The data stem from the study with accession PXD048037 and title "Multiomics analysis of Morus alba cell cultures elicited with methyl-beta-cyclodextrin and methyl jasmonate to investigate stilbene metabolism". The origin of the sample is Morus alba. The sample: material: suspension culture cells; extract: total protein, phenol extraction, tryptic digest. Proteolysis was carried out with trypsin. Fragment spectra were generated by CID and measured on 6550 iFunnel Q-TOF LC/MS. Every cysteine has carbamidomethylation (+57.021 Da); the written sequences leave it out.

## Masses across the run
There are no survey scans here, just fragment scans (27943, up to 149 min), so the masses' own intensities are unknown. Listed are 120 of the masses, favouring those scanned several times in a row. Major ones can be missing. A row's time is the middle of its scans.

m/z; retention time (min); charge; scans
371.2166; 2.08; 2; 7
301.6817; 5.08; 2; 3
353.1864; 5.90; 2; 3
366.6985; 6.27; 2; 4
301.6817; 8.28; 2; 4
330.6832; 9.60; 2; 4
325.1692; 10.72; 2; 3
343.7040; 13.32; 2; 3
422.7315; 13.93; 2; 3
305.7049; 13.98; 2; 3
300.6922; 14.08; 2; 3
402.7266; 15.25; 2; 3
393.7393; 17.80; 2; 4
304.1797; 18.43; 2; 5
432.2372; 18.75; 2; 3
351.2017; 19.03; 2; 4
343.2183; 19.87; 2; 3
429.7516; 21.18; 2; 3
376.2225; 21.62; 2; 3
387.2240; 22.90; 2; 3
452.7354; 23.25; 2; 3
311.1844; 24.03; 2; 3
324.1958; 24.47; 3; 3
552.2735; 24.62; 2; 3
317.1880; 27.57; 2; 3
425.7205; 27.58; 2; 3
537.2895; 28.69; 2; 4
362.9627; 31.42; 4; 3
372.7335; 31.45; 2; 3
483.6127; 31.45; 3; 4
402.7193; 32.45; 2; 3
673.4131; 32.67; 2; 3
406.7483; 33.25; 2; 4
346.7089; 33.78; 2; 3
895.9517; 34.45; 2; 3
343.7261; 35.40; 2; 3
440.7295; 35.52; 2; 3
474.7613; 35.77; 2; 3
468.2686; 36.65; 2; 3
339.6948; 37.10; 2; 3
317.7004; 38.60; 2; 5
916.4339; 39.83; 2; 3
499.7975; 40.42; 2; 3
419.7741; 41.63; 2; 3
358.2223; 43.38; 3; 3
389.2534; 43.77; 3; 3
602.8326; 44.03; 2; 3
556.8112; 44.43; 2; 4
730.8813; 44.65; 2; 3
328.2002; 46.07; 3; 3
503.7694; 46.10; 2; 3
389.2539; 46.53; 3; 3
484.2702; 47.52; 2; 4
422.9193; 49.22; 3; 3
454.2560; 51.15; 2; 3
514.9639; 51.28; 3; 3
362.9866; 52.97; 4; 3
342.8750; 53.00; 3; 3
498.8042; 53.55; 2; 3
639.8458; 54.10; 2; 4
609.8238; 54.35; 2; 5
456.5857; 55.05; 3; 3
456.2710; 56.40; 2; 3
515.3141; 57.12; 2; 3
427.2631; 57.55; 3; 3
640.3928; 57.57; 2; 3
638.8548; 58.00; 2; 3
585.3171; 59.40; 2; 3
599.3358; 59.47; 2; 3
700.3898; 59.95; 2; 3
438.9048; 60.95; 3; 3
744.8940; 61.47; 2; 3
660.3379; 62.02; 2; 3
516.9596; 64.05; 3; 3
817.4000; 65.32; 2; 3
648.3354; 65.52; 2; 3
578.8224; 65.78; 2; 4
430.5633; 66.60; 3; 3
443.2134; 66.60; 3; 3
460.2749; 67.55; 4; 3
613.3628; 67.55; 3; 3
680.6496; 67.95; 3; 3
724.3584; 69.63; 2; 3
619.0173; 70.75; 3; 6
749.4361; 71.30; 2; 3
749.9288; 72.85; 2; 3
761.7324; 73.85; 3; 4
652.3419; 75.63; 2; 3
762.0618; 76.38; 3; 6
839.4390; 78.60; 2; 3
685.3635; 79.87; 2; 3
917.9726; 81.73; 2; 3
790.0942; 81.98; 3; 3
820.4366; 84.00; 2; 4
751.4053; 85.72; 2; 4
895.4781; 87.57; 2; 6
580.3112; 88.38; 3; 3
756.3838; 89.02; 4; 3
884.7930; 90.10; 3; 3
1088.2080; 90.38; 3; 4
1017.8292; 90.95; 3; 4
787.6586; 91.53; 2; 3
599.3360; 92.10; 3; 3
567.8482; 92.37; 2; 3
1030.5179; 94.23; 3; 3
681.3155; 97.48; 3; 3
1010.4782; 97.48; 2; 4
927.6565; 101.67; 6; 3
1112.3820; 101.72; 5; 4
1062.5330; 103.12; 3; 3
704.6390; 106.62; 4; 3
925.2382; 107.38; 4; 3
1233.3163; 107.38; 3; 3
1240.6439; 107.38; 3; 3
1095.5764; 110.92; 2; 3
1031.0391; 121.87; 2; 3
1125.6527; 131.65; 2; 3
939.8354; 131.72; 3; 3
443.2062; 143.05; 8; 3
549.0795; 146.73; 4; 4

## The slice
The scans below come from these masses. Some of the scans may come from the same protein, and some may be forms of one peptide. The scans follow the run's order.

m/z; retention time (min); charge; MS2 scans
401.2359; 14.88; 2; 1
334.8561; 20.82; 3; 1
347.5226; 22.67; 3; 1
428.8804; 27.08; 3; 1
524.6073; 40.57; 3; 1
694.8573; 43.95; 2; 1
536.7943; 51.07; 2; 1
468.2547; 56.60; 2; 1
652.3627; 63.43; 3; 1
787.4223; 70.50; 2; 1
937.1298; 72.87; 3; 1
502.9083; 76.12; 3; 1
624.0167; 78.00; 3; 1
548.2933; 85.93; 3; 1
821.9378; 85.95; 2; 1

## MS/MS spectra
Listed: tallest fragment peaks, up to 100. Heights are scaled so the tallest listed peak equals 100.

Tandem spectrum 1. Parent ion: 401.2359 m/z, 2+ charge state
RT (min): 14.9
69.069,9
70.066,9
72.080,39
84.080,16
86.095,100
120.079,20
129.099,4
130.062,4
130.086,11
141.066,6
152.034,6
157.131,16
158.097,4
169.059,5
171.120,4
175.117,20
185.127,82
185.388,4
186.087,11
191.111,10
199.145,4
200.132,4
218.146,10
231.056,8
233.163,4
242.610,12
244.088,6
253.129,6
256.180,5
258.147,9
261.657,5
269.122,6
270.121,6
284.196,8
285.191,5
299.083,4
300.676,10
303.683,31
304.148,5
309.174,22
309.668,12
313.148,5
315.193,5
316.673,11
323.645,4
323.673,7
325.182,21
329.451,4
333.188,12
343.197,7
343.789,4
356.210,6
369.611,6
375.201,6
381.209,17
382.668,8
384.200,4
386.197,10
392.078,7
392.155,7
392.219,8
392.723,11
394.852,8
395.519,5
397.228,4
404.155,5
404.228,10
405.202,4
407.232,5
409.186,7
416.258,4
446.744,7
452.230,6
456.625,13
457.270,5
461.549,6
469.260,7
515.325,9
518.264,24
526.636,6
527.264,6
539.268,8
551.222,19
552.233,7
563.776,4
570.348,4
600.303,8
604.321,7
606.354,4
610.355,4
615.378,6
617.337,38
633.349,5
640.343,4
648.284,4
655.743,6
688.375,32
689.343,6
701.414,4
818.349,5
What each peak is:
y1 +R 175.117
y3 +SA 333.188
y4 +A 404.228
y5 +N 518.264
y6 +V 617.337
y6^2 309.174
y7 +A 688.375
b2 +LA 185.127
b3 +V 284.196
y6-NH3 600.303
b4-NH3 381.209
a2 157.131
parent-NH3^2 392.723
NA internal 186.087
imm V 72.080
imm L/I 86.095
Candidates, best first: {"LAVNASAR": "90%"}

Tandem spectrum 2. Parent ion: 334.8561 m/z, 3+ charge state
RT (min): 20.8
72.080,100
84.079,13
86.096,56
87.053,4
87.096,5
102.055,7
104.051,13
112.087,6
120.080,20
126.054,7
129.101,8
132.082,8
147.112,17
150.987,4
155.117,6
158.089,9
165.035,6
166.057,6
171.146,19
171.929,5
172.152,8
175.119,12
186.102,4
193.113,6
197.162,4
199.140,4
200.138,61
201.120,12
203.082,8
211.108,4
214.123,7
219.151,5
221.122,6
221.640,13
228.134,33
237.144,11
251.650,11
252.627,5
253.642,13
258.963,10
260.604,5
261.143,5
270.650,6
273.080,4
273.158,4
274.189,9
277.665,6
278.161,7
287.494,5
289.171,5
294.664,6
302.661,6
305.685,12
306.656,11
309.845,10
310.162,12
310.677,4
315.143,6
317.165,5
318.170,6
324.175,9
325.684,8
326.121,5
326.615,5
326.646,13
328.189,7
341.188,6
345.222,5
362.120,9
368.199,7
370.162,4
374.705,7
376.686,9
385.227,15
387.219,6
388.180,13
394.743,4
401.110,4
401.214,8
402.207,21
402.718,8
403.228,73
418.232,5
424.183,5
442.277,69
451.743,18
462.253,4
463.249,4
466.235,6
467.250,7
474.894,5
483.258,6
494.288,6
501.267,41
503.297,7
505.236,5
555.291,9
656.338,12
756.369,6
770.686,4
What each peak is:
y1 +R 175.119
y2 +V 274.189
y3 +E 403.228
y4^2 +V 251.650
b3 +KGS 273.158
b4 +D 388.180
b5 +L 501.267
y3-H2O 385.227
y3-H2O^2 193.113
b5-H2O 483.258
DLV internal 328.189
imm V 72.080
imm L/I 86.096
imm E 102.055
imm R-NH3 112.087
Candidates, best first: {"KGSDLVEVR": "95%"}

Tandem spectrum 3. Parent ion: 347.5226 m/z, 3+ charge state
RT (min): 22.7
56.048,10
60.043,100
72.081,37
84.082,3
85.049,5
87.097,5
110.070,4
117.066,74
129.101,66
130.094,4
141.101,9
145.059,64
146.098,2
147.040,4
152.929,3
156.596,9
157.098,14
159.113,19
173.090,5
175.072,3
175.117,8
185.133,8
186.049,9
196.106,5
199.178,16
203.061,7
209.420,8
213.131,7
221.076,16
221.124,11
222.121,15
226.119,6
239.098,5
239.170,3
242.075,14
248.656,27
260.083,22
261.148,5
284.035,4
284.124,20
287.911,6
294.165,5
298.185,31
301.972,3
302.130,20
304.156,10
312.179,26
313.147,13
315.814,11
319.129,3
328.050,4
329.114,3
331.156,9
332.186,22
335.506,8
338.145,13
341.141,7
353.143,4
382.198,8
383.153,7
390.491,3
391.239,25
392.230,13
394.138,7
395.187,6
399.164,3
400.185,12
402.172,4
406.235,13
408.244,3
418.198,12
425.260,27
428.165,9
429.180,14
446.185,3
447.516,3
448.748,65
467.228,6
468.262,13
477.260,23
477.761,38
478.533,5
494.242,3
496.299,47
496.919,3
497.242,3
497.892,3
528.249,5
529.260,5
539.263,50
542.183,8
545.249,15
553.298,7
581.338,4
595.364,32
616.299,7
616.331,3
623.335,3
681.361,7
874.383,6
What each peak is:
y1 +R 175.117
y2 +H 312.179
y3 +L 425.260
y3^2 213.131
y4 +A 496.299
y4^2 248.656
y5 +V 595.364
y5^2 298.185
y7^2 +SV 391.239
y8^2 +D 448.748
y9^2 +G 477.260
b2 +SG 145.059
b3 +D 260.083
b5 +SV 446.185
b6 +V 545.249
b7 +A 616.299
y2-H2O 294.165
y9-H2O^2 468.262
b3-H2O 242.075
b4-H2O 329.114
a1 60.043
a2 117.066
imm V 72.081
imm H 110.070
Candidates, best first: {"SGDSVVALHR": "99%"}

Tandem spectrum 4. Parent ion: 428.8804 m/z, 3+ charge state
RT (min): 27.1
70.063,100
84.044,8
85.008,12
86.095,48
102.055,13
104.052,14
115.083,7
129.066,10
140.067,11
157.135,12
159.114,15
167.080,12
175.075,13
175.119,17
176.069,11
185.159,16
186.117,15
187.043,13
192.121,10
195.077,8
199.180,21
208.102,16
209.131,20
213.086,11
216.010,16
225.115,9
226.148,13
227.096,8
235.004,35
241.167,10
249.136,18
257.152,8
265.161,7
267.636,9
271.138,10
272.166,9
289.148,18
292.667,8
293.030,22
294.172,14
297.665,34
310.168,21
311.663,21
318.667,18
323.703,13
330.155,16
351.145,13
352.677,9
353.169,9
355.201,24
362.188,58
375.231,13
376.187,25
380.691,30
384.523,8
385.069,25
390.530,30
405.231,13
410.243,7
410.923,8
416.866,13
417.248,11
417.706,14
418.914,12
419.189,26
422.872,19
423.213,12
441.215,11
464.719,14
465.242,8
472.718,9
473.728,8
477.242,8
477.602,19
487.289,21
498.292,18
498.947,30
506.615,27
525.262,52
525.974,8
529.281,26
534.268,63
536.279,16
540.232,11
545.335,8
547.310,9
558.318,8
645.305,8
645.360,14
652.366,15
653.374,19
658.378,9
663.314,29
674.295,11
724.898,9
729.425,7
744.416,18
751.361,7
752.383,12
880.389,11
What each peak is:
y1 +R 175.119
y3 +MV 405.231
y4 +E 534.268
y4^2 267.636
y5 +E 663.314
y6^2 +P 380.691
b2 +DP 213.086
b5 +KPS 525.262
b6^2 +P 311.663
b7 +E 751.361
b7^2 376.187
b8 +E 880.389
y5-H2O 645.305
b2-H2O 195.077
parent-H2O^3 422.872
PSPEE internal 540.232
imm P 70.063
imm E-H2O 84.044
imm E 102.055
imm M 104.052
Candidates, best first: {"DPKPSPEEMVR": "99%"}

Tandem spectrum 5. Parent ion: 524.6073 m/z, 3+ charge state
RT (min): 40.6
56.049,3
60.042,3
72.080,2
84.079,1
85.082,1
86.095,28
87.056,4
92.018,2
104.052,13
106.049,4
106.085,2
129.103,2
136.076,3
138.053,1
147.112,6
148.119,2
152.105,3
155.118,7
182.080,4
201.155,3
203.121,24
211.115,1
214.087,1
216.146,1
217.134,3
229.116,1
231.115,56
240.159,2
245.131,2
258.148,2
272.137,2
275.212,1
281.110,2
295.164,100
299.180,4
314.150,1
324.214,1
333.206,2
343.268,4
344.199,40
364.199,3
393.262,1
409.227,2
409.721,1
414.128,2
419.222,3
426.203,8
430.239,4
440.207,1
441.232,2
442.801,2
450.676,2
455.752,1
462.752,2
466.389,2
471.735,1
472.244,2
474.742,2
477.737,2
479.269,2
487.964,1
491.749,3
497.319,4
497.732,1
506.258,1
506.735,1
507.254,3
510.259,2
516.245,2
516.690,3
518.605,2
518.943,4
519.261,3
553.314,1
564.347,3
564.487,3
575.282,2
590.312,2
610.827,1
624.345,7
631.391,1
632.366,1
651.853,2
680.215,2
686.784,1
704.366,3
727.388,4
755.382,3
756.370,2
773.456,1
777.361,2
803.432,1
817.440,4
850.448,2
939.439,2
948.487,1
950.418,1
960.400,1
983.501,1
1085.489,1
What each peak is:
y1 +K 147.112
y2 +K 275.212
y5 +DAE 590.312
y6 +N 704.366
y7 +L 817.440
y7^2 409.227
y8 +M 948.487
y8^2 474.742
y9^2 +A 510.259
b2 +DR 272.137
b5 +PAL 553.314
b6 +A 624.345
b7 +M 755.382
y1-H2O 129.103
b8-H2O 850.448
a7 727.388
parent-H2O^3 518.605
parent-NH3^3 518.943
imm L/I 86.095
imm N 87.056
imm M 104.052
Candidates, best first: {"DRPALAMLNDAEKK": "90%"}

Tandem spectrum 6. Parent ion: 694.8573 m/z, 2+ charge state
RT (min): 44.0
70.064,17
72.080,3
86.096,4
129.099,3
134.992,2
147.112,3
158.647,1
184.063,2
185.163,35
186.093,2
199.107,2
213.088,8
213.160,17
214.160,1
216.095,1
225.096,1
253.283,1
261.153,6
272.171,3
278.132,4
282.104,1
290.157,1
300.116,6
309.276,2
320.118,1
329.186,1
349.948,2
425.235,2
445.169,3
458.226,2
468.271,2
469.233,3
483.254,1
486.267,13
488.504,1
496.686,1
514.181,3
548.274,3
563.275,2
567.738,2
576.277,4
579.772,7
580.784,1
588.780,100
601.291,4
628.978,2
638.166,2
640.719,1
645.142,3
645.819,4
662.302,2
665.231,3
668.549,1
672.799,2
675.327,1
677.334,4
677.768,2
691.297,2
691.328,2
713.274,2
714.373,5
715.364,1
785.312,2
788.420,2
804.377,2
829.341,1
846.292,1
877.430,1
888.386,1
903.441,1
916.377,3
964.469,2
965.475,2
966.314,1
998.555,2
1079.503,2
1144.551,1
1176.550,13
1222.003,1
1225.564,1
What each peak is:
y1 +K 147.112
y2 +N 261.153
y4 +PQ 486.267
y5 +D 601.291
y6 +I 714.373
y7 +Y 877.430
y8 +S 964.469
y9 +D 1079.503
y10 +P 1176.550
y10^2 588.780
b2 +VL 213.160
b4 +PD 425.235
b6 +SY 675.327
b7 +I 788.420
b8 +D 903.441
y4-NH3 469.233
y10-H2O^2 579.772
b11-NH3 1225.564
a2 185.163
PDS-H2O internal 282.104
PDS internal 300.116
imm P 70.064
imm V 72.080
imm L/I 86.096
y8 13C 965.475
Candidates, best first: {"VLPDSYIDPQNK": "99%"}

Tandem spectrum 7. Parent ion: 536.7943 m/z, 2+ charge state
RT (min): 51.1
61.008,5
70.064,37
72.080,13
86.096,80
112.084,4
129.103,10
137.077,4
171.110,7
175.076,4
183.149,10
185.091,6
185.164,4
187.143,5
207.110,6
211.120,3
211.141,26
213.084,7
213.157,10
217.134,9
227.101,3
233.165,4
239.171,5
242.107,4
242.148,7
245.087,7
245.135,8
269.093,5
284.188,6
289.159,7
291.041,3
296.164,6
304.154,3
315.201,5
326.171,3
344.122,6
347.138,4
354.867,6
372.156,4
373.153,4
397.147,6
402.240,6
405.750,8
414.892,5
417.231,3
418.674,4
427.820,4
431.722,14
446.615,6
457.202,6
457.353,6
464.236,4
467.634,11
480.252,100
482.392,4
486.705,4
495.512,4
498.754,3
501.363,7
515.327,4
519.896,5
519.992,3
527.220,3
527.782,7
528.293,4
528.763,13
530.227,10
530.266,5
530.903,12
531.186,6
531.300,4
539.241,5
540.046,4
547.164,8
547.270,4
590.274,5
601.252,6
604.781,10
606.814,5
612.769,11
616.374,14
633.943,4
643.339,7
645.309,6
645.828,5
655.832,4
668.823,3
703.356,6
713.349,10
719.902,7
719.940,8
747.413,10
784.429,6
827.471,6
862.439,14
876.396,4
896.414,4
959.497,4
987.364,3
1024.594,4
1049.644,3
What each peak is:
y2 +NR 289.159
y3 +I 402.240
y4 +I 515.327
y5 +T 616.374
y6 +M 747.413
y7 +D 862.439
y7^2 431.722
y8 +P 959.497
y8^2 480.252
b2 +IP 211.141
b3 +D 326.171
b4 +M 457.202
b7 +TII 784.429
a2 183.149
parent-H2O^2 527.782
PD-CO internal 185.091
PD internal 213.084
imm P 70.064
imm L/I 86.096
Candidates, best first: {"IPDMTIINR": "99%"}

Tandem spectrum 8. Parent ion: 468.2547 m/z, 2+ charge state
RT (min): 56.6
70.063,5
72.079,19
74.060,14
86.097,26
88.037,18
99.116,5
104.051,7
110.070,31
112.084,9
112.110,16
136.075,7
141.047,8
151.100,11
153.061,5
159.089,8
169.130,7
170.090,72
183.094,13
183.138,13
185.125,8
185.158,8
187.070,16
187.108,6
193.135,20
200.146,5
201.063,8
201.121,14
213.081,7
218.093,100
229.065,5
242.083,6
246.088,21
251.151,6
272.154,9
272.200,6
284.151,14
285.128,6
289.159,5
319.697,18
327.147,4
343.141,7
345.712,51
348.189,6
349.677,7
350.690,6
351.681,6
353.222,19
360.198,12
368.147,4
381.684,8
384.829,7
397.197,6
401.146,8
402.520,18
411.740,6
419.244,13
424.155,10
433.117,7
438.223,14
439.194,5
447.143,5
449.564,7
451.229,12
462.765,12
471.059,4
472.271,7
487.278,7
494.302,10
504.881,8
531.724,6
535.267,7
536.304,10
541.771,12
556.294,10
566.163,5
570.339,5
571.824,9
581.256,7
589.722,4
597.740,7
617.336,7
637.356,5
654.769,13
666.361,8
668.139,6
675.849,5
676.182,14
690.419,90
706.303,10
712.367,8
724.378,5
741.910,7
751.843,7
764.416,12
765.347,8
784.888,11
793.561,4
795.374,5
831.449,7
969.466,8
What each peak is:
y4 494.302
y6 +PV 690.419
y6^2 345.712
b2 +NM 246.088
b3 +P 343.141
b2-NH3 229.065
a2 218.093
SLF internal 348.189
imm P 70.063
imm V 72.079
imm L/I 86.097
imm M 104.051
Candidates, best first: {"NMPVSLFK": "55%", "another sequence or form": "45%"}

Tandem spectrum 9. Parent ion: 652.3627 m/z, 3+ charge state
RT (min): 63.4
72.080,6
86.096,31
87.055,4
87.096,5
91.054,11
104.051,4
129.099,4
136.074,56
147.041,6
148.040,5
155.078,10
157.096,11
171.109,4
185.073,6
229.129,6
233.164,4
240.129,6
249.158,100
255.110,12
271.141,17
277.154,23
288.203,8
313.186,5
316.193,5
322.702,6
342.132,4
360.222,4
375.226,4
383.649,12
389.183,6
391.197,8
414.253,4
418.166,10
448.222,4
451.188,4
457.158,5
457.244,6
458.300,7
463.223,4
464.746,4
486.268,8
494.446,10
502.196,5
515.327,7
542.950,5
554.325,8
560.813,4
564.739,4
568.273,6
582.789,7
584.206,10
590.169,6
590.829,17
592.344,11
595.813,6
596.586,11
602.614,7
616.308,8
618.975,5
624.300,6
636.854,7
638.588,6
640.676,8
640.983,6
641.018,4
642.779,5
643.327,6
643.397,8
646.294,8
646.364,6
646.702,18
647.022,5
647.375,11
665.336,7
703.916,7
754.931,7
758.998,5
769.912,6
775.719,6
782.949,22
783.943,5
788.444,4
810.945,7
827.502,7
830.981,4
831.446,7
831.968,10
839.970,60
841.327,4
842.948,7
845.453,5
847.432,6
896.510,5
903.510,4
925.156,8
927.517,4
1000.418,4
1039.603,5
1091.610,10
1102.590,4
What each peak is:
y10^2 590.829
y11^2 +I 647.375
y12^2 +I 703.916
y14^2 +GT 782.949
y15^2 +N 839.970
y16^2 +I 896.510
b2 +YI 277.154
b3 +N 391.197
b4 +G 448.222
a2 249.158
parent-H2O^3 646.364
imm L/I 86.096
imm N 87.055
imm Y 136.074
Candidates, best first: {"YINGTIIPRPPPIQYGR": "90%"}

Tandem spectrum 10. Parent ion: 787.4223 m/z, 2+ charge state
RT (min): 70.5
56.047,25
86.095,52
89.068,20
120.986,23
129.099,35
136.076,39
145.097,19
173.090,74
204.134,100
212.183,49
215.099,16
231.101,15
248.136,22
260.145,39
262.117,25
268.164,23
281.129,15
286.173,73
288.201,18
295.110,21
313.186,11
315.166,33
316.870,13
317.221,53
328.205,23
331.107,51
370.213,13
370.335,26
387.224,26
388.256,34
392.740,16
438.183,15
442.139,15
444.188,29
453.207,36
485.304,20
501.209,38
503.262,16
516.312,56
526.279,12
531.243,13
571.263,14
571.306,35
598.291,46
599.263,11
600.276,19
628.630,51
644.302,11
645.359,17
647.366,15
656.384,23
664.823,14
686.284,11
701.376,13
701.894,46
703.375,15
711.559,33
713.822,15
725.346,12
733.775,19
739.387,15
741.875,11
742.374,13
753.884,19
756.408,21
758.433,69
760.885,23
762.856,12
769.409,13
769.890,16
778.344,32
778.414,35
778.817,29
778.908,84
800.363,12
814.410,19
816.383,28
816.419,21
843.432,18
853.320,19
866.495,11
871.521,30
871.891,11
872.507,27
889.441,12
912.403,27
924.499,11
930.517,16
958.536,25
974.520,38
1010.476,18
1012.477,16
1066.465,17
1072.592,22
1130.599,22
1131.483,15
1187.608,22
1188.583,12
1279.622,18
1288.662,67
What each peak is:
y2 +GK 204.134
y3 +L 317.221
y4 +A 388.256
y5 +Q 516.312
y6 +E 645.359
y7 +I 758.433
y8 +I 871.521
y10 +NS 1072.592
y11 +D 1187.608
y12 +T 1288.662
y13^2 +L 701.376
b2 +TA 173.090
b3 +L 286.173
b4 +T 387.224
b8 816.419
b3-H2O 268.164
b6-H2O 598.291
b6-NH3 599.263
a2 145.097
parent-H2O^2 778.414
parent-NH3^2 778.908
QAL internal 313.186
NSI internal 315.166
imm L/I 86.095
Candidates, best first: {"TALTDNSIIEQALGK": "99%"}

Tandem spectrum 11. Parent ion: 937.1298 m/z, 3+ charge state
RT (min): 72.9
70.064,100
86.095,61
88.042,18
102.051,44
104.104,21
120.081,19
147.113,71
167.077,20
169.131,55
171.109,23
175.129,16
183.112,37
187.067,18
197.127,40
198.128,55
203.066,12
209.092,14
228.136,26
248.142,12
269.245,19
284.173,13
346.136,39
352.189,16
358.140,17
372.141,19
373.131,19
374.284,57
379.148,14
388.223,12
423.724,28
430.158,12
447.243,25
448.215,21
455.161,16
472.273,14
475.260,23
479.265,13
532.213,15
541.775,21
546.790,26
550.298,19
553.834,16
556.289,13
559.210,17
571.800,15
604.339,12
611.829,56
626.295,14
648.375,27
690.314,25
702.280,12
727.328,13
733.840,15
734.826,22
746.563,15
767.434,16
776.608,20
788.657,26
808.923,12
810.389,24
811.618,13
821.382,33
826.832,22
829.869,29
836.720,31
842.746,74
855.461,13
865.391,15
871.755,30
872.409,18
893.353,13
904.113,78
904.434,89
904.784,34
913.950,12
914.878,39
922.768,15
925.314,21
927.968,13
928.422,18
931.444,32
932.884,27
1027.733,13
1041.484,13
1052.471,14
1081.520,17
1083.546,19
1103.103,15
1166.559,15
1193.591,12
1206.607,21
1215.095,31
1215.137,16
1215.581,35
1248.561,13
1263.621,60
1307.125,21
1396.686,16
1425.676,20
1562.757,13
What each peak is:
y1 +K 147.113
y3 +KV 374.284
y7^2 423.724
y10 +SWE 1248.561
y18^2 1081.520
y20^2 +AV 1166.559
y21^2 +P 1215.095
y22^2 +P 1263.621
y22^3 842.746
y23^2 +S 1307.125
y23^3 871.755
y24^3 +P 904.113
b2 +VP 197.127
b7 648.375
y4-NH3 472.273
b14-H2O 1396.686
a2 169.131
parent-NH3^3 931.444
QDN internal 358.140
PPAVN internal 479.265
imm P 70.064
imm L/I 86.095
imm F 120.081
Candidates, best first: {"VPSPPAVNYTTLSSFSWEQDNDKVK": "90%"}

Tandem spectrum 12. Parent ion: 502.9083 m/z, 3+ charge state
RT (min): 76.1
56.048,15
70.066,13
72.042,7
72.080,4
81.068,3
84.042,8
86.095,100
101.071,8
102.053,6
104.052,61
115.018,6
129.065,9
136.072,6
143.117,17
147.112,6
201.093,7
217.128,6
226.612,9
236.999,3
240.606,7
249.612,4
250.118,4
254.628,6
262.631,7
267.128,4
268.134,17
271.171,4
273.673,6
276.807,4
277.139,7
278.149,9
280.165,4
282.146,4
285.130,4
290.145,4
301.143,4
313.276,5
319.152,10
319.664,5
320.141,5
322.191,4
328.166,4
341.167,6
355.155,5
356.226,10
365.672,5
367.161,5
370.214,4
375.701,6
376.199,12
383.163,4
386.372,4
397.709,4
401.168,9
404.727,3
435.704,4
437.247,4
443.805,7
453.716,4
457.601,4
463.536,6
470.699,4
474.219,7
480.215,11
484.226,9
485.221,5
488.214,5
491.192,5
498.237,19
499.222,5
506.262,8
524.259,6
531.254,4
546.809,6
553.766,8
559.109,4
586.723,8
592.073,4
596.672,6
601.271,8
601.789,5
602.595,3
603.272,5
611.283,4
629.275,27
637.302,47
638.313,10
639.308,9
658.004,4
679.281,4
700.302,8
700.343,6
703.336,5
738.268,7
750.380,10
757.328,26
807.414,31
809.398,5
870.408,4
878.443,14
What each peak is:
y1 +K 147.112
y2 +M 278.149
y4 +DL 506.262
y5 +M 637.302
y5^2 319.152
y6 +I 750.380
y6^2 375.701
y7 +G 807.414
y8 +A 878.443
y10^2 +PM 553.766
y11^2 +D 611.283
b3 +ERD 401.168
b3^2 201.093
b4 +P 498.237
b5 +M 629.275
b6 +A 700.302
b7 +G 757.328
b8 +I 870.408
b8^2 435.704
b2-H2O 268.134
b3-H2O 383.163
b4-H2O 480.215
a1 102.053
a5 601.271
AG-CO internal 101.071
AG internal 129.065
imm P 70.066
imm L/I 86.095
imm M 104.052
Candidates, best first: {"ERDPMAGIMDLMK": "99%"}

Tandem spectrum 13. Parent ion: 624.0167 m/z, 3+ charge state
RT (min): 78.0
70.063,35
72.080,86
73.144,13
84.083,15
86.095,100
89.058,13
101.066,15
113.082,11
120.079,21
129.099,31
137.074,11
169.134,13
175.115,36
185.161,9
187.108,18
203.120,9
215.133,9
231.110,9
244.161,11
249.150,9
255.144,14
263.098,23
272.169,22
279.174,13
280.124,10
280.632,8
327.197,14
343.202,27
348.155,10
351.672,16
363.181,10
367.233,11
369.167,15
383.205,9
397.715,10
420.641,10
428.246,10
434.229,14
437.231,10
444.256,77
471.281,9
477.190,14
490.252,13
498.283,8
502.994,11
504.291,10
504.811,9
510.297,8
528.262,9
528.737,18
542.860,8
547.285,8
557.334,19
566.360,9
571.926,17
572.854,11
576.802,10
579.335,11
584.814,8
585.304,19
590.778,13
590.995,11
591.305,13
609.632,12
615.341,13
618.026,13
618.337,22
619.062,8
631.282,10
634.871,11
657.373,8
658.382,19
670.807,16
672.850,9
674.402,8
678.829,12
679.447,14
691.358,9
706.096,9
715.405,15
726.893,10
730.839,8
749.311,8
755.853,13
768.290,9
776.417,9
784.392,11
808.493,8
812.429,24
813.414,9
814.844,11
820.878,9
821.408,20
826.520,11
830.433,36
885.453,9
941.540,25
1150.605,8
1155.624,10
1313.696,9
What each peak is:
y1 +R 175.115
y2 +P 272.169
y3 +A 343.202
y4 +T 444.256
y5 +L 557.334
y5^2 279.174
y6 +T 658.382
y7 +G 715.405
y8 +D 830.433
b6 566.360
b7 +L 679.447
b8 +F 826.520
b9 +D 941.540
b9^2 471.281
b11 +VD 1155.624
b13 +GT 1313.696
y2-NH3 255.144
y8-H2O 812.429
y8-NH3 813.414
b8-H2O 808.493
parent-H2O^3 618.026
parent-NH3^3 618.337
PGVI internal 367.233
imm P 70.063
imm V 72.080
imm L/I 86.095
imm F 120.079
Candidates, best first: {"KPGVIALFDVDGTLTAPR": "99%"}

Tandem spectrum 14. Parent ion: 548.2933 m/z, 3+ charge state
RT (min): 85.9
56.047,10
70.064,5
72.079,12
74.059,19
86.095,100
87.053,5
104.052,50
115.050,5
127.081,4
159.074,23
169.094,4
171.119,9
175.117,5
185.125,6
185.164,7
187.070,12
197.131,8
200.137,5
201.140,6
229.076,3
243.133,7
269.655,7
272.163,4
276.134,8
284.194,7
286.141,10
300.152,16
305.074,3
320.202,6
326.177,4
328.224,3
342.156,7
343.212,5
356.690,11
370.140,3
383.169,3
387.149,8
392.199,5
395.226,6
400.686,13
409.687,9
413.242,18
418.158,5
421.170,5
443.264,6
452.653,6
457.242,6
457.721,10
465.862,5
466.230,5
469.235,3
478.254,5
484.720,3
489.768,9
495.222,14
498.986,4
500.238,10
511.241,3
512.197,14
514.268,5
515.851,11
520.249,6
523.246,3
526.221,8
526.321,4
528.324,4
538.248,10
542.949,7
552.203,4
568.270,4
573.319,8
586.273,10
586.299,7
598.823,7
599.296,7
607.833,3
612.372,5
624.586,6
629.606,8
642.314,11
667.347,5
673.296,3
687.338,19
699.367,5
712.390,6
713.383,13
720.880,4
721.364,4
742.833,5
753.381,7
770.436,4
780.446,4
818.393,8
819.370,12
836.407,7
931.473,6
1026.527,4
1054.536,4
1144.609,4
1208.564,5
What each peak is:
y1 +R 175.117
y3 +PA 343.212
y5 +EN 586.299
y6 +T 687.338
y7 +M 818.393
y7^2 409.687
y8 +L 931.473
y8^2 466.230
y11^2 +AVL 607.833
b2 +DA 187.070
b3 +I 300.152
b5 +EA 500.238
b6 +V 599.296
b7 +L 712.390
y3-NH3 326.177
y7-H2O^2 400.686
y8-NH3^2 457.721
y9-H2O 1026.527
y9-NH3^2 514.268
y11-H2O^2 598.823
a2 159.074
a3 272.163
IE internal 243.133
AVL internal 284.194
imm P 70.064
imm V 72.079
imm T 74.059
imm L/I 86.095
imm M 104.052
Candidates, best first: {"DAIEAVLLMTENPAR": "90%"}

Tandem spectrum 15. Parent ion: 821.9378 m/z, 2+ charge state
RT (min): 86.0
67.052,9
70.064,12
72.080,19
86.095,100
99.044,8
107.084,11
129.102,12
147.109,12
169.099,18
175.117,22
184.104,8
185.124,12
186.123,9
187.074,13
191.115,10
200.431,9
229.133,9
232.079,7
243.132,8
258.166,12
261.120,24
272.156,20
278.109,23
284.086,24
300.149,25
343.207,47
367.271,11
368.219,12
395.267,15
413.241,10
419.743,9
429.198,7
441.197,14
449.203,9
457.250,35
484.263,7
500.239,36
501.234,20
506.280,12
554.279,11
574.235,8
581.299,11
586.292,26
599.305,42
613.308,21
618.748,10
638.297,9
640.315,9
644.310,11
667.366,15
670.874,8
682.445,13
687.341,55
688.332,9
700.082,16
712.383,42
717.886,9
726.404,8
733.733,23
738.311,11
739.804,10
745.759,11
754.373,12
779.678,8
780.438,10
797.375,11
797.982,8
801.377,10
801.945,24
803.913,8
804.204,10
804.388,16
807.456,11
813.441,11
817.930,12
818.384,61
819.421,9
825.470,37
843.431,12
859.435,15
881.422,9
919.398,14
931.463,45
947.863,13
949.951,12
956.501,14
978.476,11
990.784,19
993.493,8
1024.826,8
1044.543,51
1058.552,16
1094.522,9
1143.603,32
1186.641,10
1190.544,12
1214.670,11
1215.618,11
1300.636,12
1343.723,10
The same neutral mass as scan 14, at another charge and at about the same time. Shared peaks include scan 14's b6, b7, y1, y3, y5, y6, y7 and y8.
What each peak is:
y1 +R 175.117
y3 +PA 343.207
y4 +N 457.250
y5 +E 586.292
y6 +T 687.341
y7 +M 818.384
y8 +L 931.463
y9 +L 1044.543
y10 +V 1143.603
y11 +A 1214.670
y12 +E 1343.723
b2 +DA 187.074
b4 +IE 429.198
b5 +A 500.239
b6 +V 599.305
b7 +L 712.383
b8 +L 825.470
b9 +M 956.501
b12 +TEN 1300.636
y2-NH3 229.133
b6-H2O 581.299
b8-H2O 807.456
a3 272.156
IE internal 243.132
IEAV internal 413.241
imm P 70.064
imm V 72.080
imm L/I 86.095
Candidates, best first: {"DAIEAVLLMTENPAR": "90%"}

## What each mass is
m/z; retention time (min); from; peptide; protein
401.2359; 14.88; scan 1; LAVNASAR; Acetolactate synthase small subunit (W9RQN9)
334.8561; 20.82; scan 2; KGSDLVEVR; Pyruvate kinase (W9RZ26)
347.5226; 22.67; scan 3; SGDSVVALHR; Pyruvate kinase (W9RZ26)
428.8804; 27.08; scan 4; DPKPSPEEMVR; MORF/ORRM1/DAG-like MORF domain-containing protein (W9ST80)
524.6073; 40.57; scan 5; DRPALAMLNDAEKK; Cysteine synthase (W9QLN4)
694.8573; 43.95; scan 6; VLPDSYIDPQNK; MORF/ORRM1/DAG-like MORF domain-containing protein (W9ST80)
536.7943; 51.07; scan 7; IPDMTIINR; UDP-glucuronate decarboxylase (W9RBY6)
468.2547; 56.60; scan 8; NMPVSLFK (uncertain); Large proline-rich protein BAG6 (W9RF91), if the peptide is right
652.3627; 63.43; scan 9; YINGTIIPRPPPIQYGR; MORF/ORRM1/DAG-like MORF domain-containing protein (W9ST80)
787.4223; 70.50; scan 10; TALTDNSIIEQALGK; 60S ribosomal protein L7-4 (W9RJF5)
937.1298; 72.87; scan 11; VPSPPAVNYTTLSSFSWEQDNDKVK; Calcyclin-binding protein (W9S6M3)
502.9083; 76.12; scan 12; ERDPMAGIMDLMK; Calcyclin-binding protein (W9S6M3)
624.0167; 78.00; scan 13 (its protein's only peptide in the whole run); KPGVIALFDVDGTLTAPR; Phosphomannomutase (W9RXE2) (rests on one peptide)
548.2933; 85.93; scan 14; DAIEAVLLMTENPAR; UDP-glucuronate decarboxylase (W9RBY6)
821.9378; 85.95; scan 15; DAIEAVLLMTENPAR; UDP-glucuronate decarboxylase (W9RBY6)

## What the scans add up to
- Scans 2 and 3: 2 peptides of Pyruvate kinase (L484_002343, W9RZ26, Morus notabilis). These scans cover residues 213-221 and 484-493 of its 506 residues.
- Scans 4, 6 and 9: 3 peptides of MORF/ORRM1/DAG-like MORF domain-containing protein (L484_003751, W9ST80, Morus notabilis). These scans cover residues 109-119, 172-183 and 190-206 of its 461 residues.
- Scans 7, 14 and 15: 2 peptides of UDP-glucuronate decarboxylase (L484_014097, W9RBY6, Morus notabilis). These scans cover residues 266-280 and 341-349 of its 389 residues.
- Scans 11 and 12: 2 peptides of Calcyclin-binding protein (L484_021659, W9S6M3, Morus notabilis). These scans cover residues 59-83 and 171-183 of its 217 residues.